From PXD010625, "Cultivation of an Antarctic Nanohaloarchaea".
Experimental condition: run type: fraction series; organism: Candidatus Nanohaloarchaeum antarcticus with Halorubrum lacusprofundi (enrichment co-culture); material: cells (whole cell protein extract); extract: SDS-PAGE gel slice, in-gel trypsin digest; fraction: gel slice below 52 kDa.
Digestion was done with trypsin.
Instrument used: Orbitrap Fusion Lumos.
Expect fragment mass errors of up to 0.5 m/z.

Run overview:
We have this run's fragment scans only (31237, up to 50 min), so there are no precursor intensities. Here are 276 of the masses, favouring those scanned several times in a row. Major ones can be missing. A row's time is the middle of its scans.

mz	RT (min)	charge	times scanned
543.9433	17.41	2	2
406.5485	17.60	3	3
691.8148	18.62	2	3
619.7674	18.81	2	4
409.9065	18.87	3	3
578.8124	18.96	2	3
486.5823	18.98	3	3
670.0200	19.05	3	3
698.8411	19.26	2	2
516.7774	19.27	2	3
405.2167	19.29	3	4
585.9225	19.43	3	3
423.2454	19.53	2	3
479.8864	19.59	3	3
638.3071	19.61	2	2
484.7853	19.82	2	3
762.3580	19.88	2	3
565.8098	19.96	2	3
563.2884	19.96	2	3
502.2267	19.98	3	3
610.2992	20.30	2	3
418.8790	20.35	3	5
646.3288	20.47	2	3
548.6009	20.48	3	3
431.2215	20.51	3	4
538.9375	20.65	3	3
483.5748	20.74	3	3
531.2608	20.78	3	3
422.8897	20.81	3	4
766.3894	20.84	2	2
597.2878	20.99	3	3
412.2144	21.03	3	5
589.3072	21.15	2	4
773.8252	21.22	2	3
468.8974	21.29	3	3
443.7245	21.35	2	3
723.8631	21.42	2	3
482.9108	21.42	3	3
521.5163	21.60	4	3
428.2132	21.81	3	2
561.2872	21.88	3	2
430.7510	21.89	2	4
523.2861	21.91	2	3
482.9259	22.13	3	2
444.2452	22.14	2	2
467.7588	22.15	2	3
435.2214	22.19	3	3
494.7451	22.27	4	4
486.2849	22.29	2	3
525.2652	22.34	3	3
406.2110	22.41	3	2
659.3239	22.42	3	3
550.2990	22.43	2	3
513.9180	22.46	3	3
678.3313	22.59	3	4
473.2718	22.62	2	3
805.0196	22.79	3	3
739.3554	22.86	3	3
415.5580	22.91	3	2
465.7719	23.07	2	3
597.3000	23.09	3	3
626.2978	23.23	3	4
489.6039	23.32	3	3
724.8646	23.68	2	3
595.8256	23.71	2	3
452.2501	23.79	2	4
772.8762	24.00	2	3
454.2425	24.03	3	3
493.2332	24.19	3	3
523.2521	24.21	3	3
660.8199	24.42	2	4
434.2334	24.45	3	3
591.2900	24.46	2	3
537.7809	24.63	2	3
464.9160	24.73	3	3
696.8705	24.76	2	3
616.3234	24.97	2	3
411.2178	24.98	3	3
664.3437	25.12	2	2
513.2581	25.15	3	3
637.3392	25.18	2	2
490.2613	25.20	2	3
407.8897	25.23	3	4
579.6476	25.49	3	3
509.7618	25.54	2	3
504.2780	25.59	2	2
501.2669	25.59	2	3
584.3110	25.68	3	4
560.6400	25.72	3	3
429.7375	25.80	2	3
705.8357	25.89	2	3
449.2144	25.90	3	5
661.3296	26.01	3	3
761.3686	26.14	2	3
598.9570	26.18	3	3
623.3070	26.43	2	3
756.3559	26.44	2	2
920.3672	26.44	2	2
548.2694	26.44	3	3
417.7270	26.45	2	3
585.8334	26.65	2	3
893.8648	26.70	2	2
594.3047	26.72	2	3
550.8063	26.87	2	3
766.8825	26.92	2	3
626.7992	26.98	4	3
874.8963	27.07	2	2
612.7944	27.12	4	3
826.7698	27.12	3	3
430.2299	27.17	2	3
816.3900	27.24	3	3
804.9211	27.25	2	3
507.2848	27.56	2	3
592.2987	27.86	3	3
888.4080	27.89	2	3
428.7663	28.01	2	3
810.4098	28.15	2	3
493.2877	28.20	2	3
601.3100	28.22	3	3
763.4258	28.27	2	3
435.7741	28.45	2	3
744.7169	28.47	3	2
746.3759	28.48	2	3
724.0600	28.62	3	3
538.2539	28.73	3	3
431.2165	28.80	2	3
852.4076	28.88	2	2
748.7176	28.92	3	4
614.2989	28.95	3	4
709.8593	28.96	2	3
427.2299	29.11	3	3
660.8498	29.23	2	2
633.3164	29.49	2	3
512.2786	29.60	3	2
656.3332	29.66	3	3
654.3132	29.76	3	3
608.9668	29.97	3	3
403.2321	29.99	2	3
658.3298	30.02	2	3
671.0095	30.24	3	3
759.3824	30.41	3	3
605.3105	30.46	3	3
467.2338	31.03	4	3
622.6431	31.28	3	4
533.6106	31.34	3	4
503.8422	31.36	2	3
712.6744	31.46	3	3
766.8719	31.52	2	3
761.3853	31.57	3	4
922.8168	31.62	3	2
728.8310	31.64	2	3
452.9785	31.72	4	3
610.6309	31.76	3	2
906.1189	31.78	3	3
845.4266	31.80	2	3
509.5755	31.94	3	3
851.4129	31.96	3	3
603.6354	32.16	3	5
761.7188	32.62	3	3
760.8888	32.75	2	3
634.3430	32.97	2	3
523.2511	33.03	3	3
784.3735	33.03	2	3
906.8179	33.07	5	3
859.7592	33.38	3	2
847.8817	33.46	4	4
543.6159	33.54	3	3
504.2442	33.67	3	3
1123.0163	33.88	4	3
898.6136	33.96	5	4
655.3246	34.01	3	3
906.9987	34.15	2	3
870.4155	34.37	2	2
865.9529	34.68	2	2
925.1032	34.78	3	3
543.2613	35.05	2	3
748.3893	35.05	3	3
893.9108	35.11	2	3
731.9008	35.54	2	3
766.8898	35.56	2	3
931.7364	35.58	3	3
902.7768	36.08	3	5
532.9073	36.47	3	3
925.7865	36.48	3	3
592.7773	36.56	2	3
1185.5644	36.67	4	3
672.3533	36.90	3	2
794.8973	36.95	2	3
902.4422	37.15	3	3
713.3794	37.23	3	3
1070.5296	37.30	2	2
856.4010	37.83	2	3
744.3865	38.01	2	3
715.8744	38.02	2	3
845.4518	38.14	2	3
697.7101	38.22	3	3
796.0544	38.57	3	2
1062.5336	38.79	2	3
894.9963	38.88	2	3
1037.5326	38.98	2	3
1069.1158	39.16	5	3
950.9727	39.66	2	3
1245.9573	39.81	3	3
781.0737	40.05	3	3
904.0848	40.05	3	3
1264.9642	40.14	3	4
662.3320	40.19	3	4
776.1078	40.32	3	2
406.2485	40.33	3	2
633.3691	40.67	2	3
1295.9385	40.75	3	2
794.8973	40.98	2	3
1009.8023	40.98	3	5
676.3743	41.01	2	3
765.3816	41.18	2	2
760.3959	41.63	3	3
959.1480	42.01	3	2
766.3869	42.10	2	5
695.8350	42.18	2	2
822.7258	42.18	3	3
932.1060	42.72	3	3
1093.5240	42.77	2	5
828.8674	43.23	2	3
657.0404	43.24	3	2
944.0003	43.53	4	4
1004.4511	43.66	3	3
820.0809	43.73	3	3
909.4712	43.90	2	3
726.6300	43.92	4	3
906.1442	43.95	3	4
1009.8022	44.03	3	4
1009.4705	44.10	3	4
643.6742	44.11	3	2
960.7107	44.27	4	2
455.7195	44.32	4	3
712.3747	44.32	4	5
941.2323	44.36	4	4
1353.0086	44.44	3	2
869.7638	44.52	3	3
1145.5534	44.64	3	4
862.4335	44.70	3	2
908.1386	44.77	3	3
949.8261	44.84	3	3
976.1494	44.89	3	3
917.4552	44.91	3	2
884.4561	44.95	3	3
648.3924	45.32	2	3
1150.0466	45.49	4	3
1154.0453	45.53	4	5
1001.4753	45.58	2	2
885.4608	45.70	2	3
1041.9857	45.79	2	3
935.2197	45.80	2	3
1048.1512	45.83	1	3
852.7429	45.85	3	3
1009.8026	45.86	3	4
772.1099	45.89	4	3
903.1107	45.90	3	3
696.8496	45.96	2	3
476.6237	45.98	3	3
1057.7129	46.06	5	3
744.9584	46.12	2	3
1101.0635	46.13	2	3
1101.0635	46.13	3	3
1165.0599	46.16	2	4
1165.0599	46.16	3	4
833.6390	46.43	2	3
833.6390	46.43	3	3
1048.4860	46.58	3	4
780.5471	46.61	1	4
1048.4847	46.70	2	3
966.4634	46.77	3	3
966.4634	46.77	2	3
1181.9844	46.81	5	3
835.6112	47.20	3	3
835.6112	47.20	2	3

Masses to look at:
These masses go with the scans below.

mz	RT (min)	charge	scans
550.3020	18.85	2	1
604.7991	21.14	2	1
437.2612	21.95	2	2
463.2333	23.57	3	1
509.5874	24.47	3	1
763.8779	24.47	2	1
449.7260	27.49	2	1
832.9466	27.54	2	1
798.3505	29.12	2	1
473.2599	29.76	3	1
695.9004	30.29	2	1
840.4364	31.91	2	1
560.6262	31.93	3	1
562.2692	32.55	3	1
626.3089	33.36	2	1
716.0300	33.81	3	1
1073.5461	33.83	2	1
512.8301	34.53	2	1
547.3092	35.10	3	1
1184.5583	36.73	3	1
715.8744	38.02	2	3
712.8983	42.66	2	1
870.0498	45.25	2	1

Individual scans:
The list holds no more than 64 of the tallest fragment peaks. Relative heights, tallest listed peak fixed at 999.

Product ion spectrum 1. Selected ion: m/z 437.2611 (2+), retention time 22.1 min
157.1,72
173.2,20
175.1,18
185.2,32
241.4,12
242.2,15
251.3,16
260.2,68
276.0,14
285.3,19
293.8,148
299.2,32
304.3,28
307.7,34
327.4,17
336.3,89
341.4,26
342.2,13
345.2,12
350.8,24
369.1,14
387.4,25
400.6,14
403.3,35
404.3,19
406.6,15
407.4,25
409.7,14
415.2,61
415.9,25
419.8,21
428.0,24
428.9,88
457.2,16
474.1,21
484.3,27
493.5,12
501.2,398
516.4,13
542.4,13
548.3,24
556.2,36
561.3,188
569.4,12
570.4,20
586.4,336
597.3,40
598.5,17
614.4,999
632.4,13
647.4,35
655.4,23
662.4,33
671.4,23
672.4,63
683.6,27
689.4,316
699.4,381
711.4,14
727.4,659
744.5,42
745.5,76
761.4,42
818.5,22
Identified fragments: y2 at 304.3, y3 at 403.3, y5 at 561.3, y6 at 689.4, b2 at 185.2, b6 at 570.4, b7 at 699.4, y6-NH3 at 672.4, y6-H2O(2+) at 336.3
Best candidate: AIKSAVER
Chance of being right: 85%
Could also be: none

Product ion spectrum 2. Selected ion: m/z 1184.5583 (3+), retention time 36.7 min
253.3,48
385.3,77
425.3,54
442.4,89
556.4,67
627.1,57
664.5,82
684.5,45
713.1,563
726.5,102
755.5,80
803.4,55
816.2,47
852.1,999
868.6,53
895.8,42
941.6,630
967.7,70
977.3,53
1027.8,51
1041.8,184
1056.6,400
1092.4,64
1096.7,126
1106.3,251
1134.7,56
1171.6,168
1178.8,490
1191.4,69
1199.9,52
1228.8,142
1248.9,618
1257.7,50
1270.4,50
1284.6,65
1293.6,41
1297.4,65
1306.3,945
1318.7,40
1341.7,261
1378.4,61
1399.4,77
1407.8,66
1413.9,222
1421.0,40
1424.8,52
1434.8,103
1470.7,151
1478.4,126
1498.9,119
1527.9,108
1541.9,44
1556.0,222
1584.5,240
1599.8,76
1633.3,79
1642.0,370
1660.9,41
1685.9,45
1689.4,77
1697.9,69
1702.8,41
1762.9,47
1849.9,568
Identified fragments: y4 at 442.4, y5 at 556.4, y6 at 684.5, y7 at 755.5, y8 at 941.6, y9 at 1056.6, y10 at 1171.6, y12 at 1341.7, y13 at 1470.7, y14 at 1599.8, y15 at 1762.9, y16 at 1849.9, y21(2+) at 1228.8, y24(2+) at 1378.4, y25(2+) at 1413.9, y26(2+) at 1478.4, y27(2+) at 1527.9, y28(2+) at 1584.5, y29(2+) at 1642.0, b3 at 385.3, b6 at 726.5, b8 at 868.6, b9 at 967.7, b10 at 1096.7, b11(2+) at 627.1, b13 at 1424.8, b13(2+) at 713.1, b15 at 1702.8, b15(2+) at 852.1, b17(2+) at 977.3, b18(2+) at 1041.8, b19(2+) at 1106.3, b20(2+) at 1134.7, b21(2+) at 1191.4, b22(2+) at 1248.9, b23(2+) at 1306.3, b24(2+) at 1399.4, b25(2+) at 1434.8, b26(2+) at 1498.9, b27(2+) at 1556.0, b29(2+) at 1660.9, b30(2+) at 1689.4, y4-NH3 at 425.3, b2-NH3 at 253.3, b13-NH3 at 1407.8, b15-NH3 at 1685.9, precursor-H2O(3+) at 1178.8
Best candidate: IRDLVEAAVERGDYDSYEEGLDDWAQNPLGR
Chance of being right: 99%
Could also be: none

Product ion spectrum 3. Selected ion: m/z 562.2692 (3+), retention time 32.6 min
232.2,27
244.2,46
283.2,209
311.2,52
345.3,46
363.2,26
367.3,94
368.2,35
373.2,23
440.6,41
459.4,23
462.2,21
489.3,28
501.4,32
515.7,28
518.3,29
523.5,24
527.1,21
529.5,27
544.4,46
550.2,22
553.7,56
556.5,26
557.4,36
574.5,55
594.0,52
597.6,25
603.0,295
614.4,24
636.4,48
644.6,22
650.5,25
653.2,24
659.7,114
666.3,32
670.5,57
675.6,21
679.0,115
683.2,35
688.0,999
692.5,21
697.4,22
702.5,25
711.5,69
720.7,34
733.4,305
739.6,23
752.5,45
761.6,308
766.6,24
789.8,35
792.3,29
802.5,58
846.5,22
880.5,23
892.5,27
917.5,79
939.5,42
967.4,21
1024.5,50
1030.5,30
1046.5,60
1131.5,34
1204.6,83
Identified fragments: y2 at 244.2, y3 at 345.3, y4 at 501.4, y6 at 802.5, y7 at 917.5, y7(2+) at 459.4, y8 at 1046.5, y10 at 1204.6, y10(2+) at 603.0, y11(2+) at 659.7, y12(2+) at 688.0, y13(2+) at 761.6, b2 at 311.2, y12-H2O(2+) at 679.0, a2 at 283.2
Best candidate: YFGLGTEDDWRTPK
Chance of being right: 99%
Could also be: none

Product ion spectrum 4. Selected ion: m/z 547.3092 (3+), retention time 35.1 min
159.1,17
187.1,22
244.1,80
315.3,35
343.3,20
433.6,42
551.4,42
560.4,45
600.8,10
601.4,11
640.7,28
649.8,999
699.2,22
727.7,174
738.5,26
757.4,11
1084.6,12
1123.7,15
Identified fragments: y5 at 560.4, y10(2+) at 551.4, y12(2+) at 649.8, y12(3+) at 433.6, y13(2+) at 699.2, y14(2+) at 727.7, b2 at 187.1, b3 at 244.1, b4 at 343.3, a2 at 159.1, a4 at 315.3
Best candidate: DAGVPVTLIVDSAARR
Chance of being right: 90%
Could also be: none

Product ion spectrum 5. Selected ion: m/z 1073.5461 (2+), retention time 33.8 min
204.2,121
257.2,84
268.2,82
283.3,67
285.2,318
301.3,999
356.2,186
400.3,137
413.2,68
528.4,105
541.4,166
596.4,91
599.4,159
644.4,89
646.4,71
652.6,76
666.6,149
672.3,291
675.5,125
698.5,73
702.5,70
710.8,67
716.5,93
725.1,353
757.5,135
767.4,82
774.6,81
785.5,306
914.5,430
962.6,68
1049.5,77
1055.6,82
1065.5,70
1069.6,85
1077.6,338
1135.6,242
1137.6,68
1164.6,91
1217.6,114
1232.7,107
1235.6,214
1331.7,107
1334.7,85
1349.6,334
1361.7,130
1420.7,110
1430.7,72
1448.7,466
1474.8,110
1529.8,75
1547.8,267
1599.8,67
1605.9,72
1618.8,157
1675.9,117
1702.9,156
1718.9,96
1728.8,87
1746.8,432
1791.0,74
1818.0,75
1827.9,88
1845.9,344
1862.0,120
Identified fragments: y2 at 204.2, y3 at 301.3, y4 at 400.3, y6 at 528.4, y7 at 599.4, y8 at 698.5, y12 at 1069.6, y13 at 1232.7, y14 at 1361.7, y15 at 1474.8, y16 at 1605.9, y18 at 1791.0, y19 at 1862.0, b2 at 285.2, b3 at 356.2, b4 at 413.2, b5 at 541.4, b6 at 672.3, b7 at 785.5, b8 at 914.5, b9 at 1077.6, b11 at 1235.6, b12 at 1349.6, b12(2+) at 675.5, b13 at 1448.7, b13(2+) at 725.1, b14 at 1547.8, b14(2+) at 774.6, b15 at 1618.8, b16 at 1675.9, b17 at 1746.8, b18 at 1845.9, y3-H2O at 283.3, b2-NH3 at 268.2, b7-H2O at 767.4, b11-H2O at 1217.6, b12-H2O at 1331.7, b13-H2O at 1430.7, b14-H2O at 1529.8, b17-H2O at 1728.8, b18-H2O at 1827.9, a2 at 257.2, a6 at 644.4, a7 at 757.5, a9 at 1049.5, a13 at 1420.7, a17 at 1718.9, a18 at 1818.0
Best candidate: FHAGQMIEYGTNVVAGAVPGK
Chance of being right: 99%
Could also be: none

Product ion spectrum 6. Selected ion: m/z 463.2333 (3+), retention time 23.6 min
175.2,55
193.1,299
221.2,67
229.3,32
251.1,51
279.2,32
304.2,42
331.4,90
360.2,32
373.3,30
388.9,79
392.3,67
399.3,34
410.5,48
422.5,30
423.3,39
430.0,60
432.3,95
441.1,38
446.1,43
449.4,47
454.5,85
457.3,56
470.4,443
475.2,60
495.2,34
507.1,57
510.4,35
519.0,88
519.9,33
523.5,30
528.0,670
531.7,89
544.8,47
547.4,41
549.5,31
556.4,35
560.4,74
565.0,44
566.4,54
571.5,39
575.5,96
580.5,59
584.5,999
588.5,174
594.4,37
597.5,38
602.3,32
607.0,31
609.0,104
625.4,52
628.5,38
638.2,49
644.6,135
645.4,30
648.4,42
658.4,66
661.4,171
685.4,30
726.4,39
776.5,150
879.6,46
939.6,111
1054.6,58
Identified fragments: y1 at 175.2, y2 at 304.2, y3 at 432.3, y4 at 560.4, y5 at 661.4, y5(2+) at 331.4, y6 at 776.5, y6(2+) at 388.9, y7 at 939.6, y7(2+) at 470.4, y8 at 1054.6, y8(2+) at 528.0, y9(2+) at 584.5, b2 at 221.2, b4 at 449.4, y8-H2O(2+) at 519.0, y9-H2O(2+) at 575.5, a2 at 193.1
Best candidate: GYLDYDTKKER
Chance of being right: 99%
Could also be: none

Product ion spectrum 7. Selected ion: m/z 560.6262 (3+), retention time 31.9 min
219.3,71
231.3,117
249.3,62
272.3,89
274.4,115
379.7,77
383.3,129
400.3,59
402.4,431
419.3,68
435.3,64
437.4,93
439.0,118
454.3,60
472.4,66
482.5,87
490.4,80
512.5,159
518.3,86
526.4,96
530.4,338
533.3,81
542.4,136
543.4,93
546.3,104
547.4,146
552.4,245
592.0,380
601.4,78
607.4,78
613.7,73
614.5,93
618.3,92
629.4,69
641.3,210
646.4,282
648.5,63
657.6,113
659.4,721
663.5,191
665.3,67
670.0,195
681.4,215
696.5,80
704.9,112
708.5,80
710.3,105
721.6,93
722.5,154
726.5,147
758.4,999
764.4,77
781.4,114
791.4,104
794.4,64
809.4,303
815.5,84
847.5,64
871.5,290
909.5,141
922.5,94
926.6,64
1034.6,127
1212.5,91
Identified fragments: y5 at 402.4, y6 at 530.4, y7 at 659.4, y8 at 758.4, y8(2+) at 379.7, y9 at 871.5, y10 at 1034.6, b4 at 490.4, b5 at 547.4, b5(2+) at 274.4, b6 at 646.4, b7 at 809.4, b8 at 922.5, y7-H2O at 641.3, y14-H2O(2+) at 708.5, b4-H2O at 472.4, b6-NH3 at 629.4, a2 at 219.3, a6 at 618.3, a7 at 781.4, b7-H2O or y15(2+) at 791.4
Best candidate: VFQDGVYIVEKPTGGA
Chance of being right: 99%
Could also be: none

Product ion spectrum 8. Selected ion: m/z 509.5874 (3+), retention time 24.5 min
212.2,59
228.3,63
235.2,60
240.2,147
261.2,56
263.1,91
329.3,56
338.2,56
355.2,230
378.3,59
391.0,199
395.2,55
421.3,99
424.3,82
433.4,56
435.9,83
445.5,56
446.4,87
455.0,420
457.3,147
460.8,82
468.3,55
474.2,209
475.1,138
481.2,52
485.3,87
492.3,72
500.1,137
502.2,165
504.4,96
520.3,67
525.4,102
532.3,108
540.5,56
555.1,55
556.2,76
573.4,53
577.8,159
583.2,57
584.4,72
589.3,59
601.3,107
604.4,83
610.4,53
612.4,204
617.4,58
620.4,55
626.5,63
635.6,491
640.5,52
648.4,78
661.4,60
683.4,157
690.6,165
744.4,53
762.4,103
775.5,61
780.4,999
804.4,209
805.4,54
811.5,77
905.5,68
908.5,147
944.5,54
Identified fragments: y2 at 261.2, y3 at 424.3, y4 at 525.4, y4(2+) at 263.1, y5 at 612.4, y6 at 683.4, y7 at 780.4, y7(2+) at 391.0, y8 at 908.5, y8(2+) at 455.0, y9(2+) at 504.4, y10(2+) at 577.8, y11(2+) at 635.6, b4 at 520.3, y7-H2O at 762.4, b2-H2O at 240.2, b3-H2O at 355.2, b5-H2O at 601.3, b4-H2O or b9(2+) at 502.2, y12-H2O(2+) or b12(2+) at 690.6
Best candidate: EQDFVKPASTYNK
Chance of being right: 99%
Could also be: none

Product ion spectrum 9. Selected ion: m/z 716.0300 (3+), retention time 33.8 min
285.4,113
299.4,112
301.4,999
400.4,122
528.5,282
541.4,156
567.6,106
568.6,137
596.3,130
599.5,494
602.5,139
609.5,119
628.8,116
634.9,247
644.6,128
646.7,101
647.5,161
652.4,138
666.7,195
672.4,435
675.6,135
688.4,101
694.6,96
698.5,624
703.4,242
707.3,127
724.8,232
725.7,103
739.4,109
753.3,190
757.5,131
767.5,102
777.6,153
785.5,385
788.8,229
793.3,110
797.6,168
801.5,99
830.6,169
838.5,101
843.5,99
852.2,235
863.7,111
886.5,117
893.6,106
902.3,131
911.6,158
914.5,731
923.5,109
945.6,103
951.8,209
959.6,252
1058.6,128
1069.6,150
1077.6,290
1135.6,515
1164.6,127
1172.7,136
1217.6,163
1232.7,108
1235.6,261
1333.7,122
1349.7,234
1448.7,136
Same neutral mass as scan 5, at another charge and at about the same time. The peaks in common include that scan's b13, y3, y4, y6, y7, y8, y12 and y13.
Identified fragments: y3 at 301.4, y4 at 400.4, y6 at 528.5, y7 at 599.5, y8 at 698.5, y9 at 797.6, y10 at 911.6, y12 at 1069.6, y13 at 1232.7, b5 at 541.4, b6 at 672.4, b7 at 785.5, b8 at 914.5, b9 at 1077.6, b11 at 1235.6, b12 at 1349.7, b12(2+) at 675.6, b13 at 1448.7, b16(2+) at 838.5, b18(2+) at 923.5, b7-H2O at 767.5, b11-H2O(2+) at 609.5, a7 at 757.5, a8 at 886.5
Best candidate: FHAGQMIEYGTNVVAGAVPGK
Chance of being right: 99%
Could also be: none

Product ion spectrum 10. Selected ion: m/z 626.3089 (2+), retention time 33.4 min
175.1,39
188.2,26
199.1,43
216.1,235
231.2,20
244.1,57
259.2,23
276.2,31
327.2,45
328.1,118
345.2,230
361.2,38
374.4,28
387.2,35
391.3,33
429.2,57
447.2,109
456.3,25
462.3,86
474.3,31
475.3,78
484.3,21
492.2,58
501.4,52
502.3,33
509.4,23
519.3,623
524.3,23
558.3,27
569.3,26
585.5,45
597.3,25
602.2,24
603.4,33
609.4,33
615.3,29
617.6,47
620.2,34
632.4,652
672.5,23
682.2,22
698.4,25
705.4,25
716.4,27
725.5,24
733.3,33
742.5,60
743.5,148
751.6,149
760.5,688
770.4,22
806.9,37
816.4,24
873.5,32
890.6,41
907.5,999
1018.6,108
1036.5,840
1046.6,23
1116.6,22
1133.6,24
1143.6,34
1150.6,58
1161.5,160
Identified fragments: y1 at 175.1, y2 at 361.2, y3 at 462.3, y4 at 519.3, y5 at 632.4, y6 at 760.5, y7 at 907.5, y8 at 1036.5, y9 at 1150.6, b2 at 216.1, b3 at 345.2, b4 at 492.2, b5 at 620.2, b6 at 733.3, y5-NH3 at 615.3, y6-H2O at 742.5, y6-NH3 at 743.5, y8-H2O at 1018.6, y9-NH3 at 1133.6, b2-NH3 at 199.1, b3-H2O at 327.2, b3-NH3 at 328.1, b4-H2O at 474.3, b4-NH3 at 475.3, b5-H2O at 602.2, b6-NH3 at 716.4, b8-H2O at 873.5, a2 at 188.2, a6 at 705.4
Best candidate: TNEFQLGTWR
Chance of being right: 99%
Could also be: none

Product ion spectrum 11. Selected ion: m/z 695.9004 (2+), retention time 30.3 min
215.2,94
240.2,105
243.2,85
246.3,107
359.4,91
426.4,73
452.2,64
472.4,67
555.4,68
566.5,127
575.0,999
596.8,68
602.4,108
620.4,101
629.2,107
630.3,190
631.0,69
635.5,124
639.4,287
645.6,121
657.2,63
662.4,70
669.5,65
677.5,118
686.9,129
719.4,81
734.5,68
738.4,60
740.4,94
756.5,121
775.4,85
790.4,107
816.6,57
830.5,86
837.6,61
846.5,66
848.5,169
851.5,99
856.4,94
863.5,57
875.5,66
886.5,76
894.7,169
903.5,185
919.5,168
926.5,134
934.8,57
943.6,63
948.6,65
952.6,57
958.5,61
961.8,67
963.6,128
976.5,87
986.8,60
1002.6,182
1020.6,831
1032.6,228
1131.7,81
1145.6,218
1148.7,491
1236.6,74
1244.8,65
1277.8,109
Identified fragments: y4 at 472.4, y7 at 816.6, y9 at 1002.6, b6 at 575.0, b7 at 662.4, b8 at 790.4, b9 at 919.5, b11 at 1131.7, b12 at 1244.8, y2-NH3 at 243.2, precursor-H2O(2+) at 686.9
Best candidate: ALFGSVSQEVLLK
Chance of being right: 60%
Could also be: LAQNILSYLDLK, 5%

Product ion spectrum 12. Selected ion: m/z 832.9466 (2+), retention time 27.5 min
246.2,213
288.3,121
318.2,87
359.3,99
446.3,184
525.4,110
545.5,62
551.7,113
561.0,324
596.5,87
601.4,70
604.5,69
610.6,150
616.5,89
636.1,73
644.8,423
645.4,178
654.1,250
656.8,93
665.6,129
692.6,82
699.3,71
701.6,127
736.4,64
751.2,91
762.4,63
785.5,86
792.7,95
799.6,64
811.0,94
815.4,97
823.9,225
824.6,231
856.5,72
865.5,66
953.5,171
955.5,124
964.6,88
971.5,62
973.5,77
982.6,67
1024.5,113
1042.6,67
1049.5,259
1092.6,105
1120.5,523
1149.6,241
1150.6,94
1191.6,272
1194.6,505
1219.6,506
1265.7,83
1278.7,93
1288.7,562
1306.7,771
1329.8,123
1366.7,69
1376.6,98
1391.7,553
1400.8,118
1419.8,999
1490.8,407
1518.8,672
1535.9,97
Identified fragments: y2 at 246.2, y3 at 359.3, y4 at 446.3, y5 at 545.5, y6 at 616.5, y12 at 1329.8, y12(2+) at 665.6, y13 at 1400.8, b9 at 1049.5, b9(2+) at 525.4, b10 at 1120.5, b10(2+) at 561.0, b11 at 1219.6, b12 at 1306.7, b12(2+) at 654.1, b13 at 1419.8, b14 at 1518.8, b3-H2O at 318.2, b11-H2O(2+) at 601.4, b12-H2O at 1288.7, a11 at 1191.6, a12 at 1278.7, a13 at 1391.7, a14 at 1490.8, precursor-H2O(2+) at 823.9
Best candidate: YTAPTRETEAVSLVK
Chance of being right: 99%
Could also be: none

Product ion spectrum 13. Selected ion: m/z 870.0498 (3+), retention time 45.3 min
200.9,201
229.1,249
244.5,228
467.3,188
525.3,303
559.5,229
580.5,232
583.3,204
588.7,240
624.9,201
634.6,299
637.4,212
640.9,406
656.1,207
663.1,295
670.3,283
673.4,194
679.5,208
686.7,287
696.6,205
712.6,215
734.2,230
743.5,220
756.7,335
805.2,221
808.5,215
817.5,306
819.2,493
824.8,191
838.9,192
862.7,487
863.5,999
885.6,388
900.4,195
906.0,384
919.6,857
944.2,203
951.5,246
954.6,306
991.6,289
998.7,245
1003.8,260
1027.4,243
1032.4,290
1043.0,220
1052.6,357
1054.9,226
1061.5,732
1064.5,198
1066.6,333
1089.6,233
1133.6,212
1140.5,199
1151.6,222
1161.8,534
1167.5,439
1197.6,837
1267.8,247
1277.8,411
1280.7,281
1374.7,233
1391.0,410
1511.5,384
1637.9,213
Identified fragments: no ion series assigned
Best candidate: unidentified

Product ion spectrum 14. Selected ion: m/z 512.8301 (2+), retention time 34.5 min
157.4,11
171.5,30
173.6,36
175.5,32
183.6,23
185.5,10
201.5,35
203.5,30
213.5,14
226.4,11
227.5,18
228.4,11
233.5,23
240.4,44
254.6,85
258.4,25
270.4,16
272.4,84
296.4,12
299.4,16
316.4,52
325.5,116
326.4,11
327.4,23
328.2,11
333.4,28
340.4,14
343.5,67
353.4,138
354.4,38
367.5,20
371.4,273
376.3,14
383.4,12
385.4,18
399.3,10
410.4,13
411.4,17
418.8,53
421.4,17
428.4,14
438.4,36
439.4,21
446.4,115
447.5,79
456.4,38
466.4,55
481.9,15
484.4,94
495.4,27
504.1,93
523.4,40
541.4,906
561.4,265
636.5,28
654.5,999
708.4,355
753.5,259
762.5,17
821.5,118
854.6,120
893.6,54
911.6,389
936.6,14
Identified fragments: y5 at 541.4, y6 at 654.5, y7 at 753.5, y8 at 854.6, y9 at 911.6, b3 at 272.4, y9-H2O at 893.6, a4 at 343.5, y3-H2O or b4-H2O at 353.4, y3 or b4 at 371.4, y4 or b5 at 484.4, precursor-H2O(2+) at 504.1
Best candidate: IGTVLGIPVR
Chance of being right: 99%
Could also be: none

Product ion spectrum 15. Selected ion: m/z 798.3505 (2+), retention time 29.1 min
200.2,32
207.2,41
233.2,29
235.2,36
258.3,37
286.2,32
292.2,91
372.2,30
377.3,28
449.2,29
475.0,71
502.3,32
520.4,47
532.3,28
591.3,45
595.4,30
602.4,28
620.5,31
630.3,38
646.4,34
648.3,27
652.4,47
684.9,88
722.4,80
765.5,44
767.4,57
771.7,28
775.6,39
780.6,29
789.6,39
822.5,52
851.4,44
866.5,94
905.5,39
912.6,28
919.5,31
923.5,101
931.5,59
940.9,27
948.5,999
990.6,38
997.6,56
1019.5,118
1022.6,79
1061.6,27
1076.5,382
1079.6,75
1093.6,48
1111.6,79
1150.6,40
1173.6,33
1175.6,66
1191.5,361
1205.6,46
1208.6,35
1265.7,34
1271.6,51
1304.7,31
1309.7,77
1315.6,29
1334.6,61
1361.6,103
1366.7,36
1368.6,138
Identified fragments: y5 at 591.3, y6 at 722.4, y7 at 851.4, y8 at 948.5, y9 at 1019.5, y10 at 1076.5, y11 at 1191.5, y12 at 1304.7, y13 at 1361.6, b2 at 235.2, b3 at 292.2, b7 at 648.3, y8-NH3 at 931.5, y11-H2O at 1173.6, b7-H2O at 630.3, a2 at 207.2, a4 at 377.3, a12 at 1208.6
Best candidate: AYGLDGAPEMAC[Carbamidomethyl]NAR
Chance of being right: 99%
Could also be: none

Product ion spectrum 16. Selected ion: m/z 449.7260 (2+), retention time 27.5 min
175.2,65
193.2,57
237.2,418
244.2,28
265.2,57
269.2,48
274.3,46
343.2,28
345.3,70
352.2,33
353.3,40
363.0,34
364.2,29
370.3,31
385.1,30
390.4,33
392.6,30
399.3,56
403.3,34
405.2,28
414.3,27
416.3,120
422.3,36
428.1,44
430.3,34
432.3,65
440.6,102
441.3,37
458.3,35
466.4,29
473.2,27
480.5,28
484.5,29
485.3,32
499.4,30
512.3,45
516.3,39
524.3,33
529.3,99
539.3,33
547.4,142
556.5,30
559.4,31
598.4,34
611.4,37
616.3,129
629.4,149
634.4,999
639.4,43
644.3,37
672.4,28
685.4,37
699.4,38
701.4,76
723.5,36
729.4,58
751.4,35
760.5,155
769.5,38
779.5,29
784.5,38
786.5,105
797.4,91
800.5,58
Identified fragments: y1 at 175.2, y3 at 345.3, y4 at 416.3, y5 at 547.4, y6 at 634.4, y7 at 797.4, b2 at 265.2, b3 at 352.2, b6 at 611.4, y5-H2O at 529.3, y6-H2O at 616.3, y7-H2O at 779.5, a2 at 237.2, precursor-H2O(2+) at 440.6
Best candidate: TYSMAGLR
Chance of being right: 99%
Could also be: none

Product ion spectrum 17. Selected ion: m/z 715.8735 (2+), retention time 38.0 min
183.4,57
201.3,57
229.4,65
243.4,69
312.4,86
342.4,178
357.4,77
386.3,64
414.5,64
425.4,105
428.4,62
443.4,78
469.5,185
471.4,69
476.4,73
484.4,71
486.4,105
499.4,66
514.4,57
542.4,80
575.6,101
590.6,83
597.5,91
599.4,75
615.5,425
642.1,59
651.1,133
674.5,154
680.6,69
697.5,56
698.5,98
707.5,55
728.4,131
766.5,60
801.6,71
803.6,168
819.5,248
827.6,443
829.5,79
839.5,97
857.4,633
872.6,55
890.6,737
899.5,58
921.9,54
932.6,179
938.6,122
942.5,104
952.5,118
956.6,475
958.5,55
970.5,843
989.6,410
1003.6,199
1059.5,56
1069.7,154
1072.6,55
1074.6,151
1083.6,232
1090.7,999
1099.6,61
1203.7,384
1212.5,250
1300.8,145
Identified fragments: no ion series assigned
Best candidate: none found

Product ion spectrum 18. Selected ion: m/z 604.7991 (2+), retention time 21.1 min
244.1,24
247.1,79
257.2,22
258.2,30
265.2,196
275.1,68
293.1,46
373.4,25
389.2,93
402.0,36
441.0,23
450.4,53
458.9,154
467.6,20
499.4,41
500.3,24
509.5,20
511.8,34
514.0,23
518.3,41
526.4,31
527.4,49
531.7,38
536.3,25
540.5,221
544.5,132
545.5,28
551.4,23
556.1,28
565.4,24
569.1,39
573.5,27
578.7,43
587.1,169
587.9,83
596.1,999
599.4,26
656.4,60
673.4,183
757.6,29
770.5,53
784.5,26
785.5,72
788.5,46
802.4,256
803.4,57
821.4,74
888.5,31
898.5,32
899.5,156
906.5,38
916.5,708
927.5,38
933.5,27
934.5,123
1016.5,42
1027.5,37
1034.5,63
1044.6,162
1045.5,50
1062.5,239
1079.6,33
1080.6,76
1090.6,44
Identified fragments: y4 at 544.5, y5 at 673.4, y6 at 802.4, y7 at 916.5, y8 at 1079.6, y8(2+) at 540.5, b2 at 293.1, b4 at 536.3, b6 at 821.4, b7 at 934.5, b8 at 1062.5, y2-H2O at 257.2, y2-NH3 at 258.2, y4-H2O at 526.4, y4-NH3 at 527.4, y5-NH3 at 656.4, y6-H2O at 784.5, y6-NH3 at 785.5, y7-H2O at 898.5, y7-NH3 at 899.5, b3-H2O at 389.2, b4-H2O at 518.3, b8-H2O at 1044.6, a2 at 265.2, a7 at 906.5, a8 at 1034.5, y7(2+) or b7-H2O(2+) at 458.9, precursor-H2O(2+) at 596.1, y4+i at 545.5
Best candidate: EYNEERLQK
Chance of being right: 99%
Could also be: none

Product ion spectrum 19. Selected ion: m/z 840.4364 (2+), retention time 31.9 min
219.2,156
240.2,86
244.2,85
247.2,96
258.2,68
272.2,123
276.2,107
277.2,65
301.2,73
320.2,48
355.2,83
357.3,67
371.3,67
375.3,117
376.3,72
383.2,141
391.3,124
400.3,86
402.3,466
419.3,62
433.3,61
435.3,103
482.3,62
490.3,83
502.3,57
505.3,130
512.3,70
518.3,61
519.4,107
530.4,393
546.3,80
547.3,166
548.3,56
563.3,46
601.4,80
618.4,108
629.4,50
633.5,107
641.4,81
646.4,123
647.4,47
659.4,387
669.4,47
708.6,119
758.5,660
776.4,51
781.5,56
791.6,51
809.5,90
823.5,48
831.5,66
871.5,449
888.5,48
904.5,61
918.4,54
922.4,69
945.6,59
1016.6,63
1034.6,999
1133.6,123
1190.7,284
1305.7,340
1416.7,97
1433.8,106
Same neutral mass as scan 7, in a different charge state and at about the same time. Recurring here: that scan's b7, b8, y5, y6, y7, y8, y9 and y10.
Identified fragments: y5 at 402.3, y6 at 530.4, y7 at 659.4, y8 at 758.5, y9 at 871.5, y10 at 1034.6, y11 at 1133.6, y12 at 1190.7, y13 at 1305.7, y14 at 1433.8, b2 at 247.2, b3 at 375.3, b4 at 490.3, b5 at 547.3, b6 at 646.4, b7 at 809.5, b8 at 922.4, y6-H2O at 512.3, y7-H2O at 641.4, y10-H2O at 1016.6, y14-NH3 at 1416.7, y14-H2O(2+) at 708.6, b3-H2O at 357.3, b6-NH3 at 629.4, b8-H2O at 904.5, a2 at 219.2, a5 at 519.4, a6 at 618.4, a7 at 781.5, precursor-H2O(2+) at 831.5, b5+i at 548.3, b6+i at 647.4
Best candidate: VFQDGVYIVEKPTGGA
Chance of being right: 99%
Could also be: none

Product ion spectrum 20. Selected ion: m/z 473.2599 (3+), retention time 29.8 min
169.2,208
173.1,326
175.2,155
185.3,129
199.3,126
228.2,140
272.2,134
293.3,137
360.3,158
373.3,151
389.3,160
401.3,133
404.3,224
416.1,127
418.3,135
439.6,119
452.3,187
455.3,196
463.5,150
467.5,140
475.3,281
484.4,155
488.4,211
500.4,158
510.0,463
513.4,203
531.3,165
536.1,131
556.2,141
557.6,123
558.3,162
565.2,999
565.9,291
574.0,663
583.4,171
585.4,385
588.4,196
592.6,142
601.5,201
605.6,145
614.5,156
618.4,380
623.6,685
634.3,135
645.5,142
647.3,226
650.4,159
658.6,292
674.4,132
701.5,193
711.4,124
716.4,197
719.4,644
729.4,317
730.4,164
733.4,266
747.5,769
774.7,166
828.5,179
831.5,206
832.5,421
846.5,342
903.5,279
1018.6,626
Identified fragments: y1 at 175.2, y3 at 418.3, y4 at 531.3, y5 at 618.4, y6 at 719.4, y6(2+) at 360.3, y7 at 832.5, y8 at 903.5, y8(2+) at 452.3, y9 at 1018.6, y9(2+) at 510.0, y10(2+) at 574.0, y11(2+) at 623.6, b2 at 173.1, b3 at 272.2, b11(2+) at 565.2, y4-H2O at 513.4, precursor-H2O(3+) at 467.5
Best candidate: TAVQDALTSIKDR
Chance of being right: 99%
Could also be: none

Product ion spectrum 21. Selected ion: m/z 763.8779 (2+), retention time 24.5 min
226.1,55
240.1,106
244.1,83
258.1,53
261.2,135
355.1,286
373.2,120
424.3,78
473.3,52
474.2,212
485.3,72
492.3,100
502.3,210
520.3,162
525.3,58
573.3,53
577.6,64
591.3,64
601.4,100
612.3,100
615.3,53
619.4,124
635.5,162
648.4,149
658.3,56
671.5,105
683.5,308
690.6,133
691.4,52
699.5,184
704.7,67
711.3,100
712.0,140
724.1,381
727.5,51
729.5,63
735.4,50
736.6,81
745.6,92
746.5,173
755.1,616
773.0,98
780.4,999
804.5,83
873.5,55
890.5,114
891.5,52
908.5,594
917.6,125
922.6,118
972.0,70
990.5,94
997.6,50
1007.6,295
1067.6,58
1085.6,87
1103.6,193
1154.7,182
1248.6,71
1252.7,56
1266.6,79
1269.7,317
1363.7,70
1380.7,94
The same neutral mass as scan 8, in a different charge state and at about the same time. The peaks in common include that scan's y2, y3, y4, y5, y6, y7, y8 and y11(2+).
Identified fragments: y2 at 261.2, y3 at 424.3, y4 at 525.3, y5 at 612.3, y6 at 683.5, y7 at 780.4, y8 at 908.5, y9 at 1007.6, y10 at 1154.7, y11 at 1269.7, y11(2+) at 635.5, y12(2+) at 699.5, b2 at 258.1, b3 at 373.2, b4 at 520.3, b5 at 619.4, b10 at 1103.6, b11 at 1266.6, b12 at 1380.7, y2-NH3 at 244.1, y8-H2O at 890.5, y9-NH3 at 990.5, y11-NH3 at 1252.7, y12-H2O(2+) at 690.6, b2-H2O at 240.1, b3-H2O at 355.1, b4-H2O at 502.3, b5-H2O at 601.4, b6-H2O at 729.5, b10-H2O at 1085.6, b11-H2O at 1248.6, b12-NH3 at 1363.7, a4 at 492.3, a5 at 591.3, precursor-H2O(2+) at 755.1
Best candidate: EQDFVKPASTYNK
Chance of being right: 99%
Could also be: none

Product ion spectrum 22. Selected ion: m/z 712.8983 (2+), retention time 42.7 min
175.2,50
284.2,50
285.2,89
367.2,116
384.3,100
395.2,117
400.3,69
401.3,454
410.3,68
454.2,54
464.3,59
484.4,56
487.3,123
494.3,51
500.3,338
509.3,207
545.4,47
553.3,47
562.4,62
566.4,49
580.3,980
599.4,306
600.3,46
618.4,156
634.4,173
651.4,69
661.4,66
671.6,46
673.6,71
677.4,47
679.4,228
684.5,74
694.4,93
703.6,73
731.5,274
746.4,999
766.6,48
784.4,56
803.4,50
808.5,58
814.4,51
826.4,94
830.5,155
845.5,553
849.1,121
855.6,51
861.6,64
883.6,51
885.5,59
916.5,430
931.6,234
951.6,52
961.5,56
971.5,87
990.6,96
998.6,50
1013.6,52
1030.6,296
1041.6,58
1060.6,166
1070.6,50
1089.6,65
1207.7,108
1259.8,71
Identified fragments: y1 at 175.2, y3 at 401.3, y4 at 500.3, y5 at 599.4, y6 at 746.4, y7 at 845.5, y8 at 916.5, y9 at 1030.6, b4 at 395.2, b5 at 509.3, b6 at 580.3, b7 at 679.4, b8 at 826.4, y3-NH3 at 384.3, y9-NH3 at 1013.6, b6-H2O at 562.4, b7-H2O at 661.4, b8-H2O at 808.5, a4 at 367.2, a7 at 651.4, y5+i at 600.3
Best candidate: [Gln->pyro-Glu]-QLGLNAVFVVPER
Chance of being right: 99%
Could also be: none

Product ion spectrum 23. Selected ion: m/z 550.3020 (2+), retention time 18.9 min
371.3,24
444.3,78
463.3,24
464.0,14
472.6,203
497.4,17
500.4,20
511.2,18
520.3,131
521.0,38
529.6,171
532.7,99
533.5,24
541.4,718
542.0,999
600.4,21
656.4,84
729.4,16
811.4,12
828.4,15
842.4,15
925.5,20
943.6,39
Identified fragments: y3 at 371.3, y5 at 656.4, b4 at 444.3, b5 at 600.4, b6 at 729.4, b7 at 828.4, b8 at 925.5, b8(2+) at 463.3, b7-NH3 at 811.4, precursor-H2O(2+) at 541.4
Best candidate: TRADREVPR
Chance of being right: 99%
Could also be: none

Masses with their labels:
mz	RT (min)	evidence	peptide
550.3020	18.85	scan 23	TRADREVPR
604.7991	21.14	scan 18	EYNEERLQK
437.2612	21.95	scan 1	AIKSAVER
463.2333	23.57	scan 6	GYLDYDTKKER
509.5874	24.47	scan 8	EQDFVKPASTYNK
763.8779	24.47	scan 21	EQDFVKPASTYNK
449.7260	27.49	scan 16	TYSMAGLR
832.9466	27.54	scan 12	YTAPTRETEAVSLVK
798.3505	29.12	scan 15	AYGLDGAPEMAC[Carbamidomethyl]NAR
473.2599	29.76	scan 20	TAVQDALTSIKDR
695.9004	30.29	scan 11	ALFGSVSQEVLLK (uncertain)
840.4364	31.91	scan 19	VFQDGVYIVEKPTGGA
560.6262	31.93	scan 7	VFQDGVYIVEKPTGGA
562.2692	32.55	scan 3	YFGLGTEDDWRTPK
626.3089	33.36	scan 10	TNEFQLGTWR
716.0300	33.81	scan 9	FHAGQMIEYGTNVVAGAVPGK
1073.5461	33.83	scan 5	FHAGQMIEYGTNVVAGAVPGK
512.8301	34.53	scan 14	IGTVLGIPVR
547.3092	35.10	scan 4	DAGVPVTLIVDSAARR
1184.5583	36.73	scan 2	IRDLVEAAVERGDYDSYEEGLDDWAQNPLGR
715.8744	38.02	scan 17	unknown
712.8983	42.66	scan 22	[Gln->pyro-Glu]-QLGLNAVFVVPER
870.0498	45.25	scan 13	unknown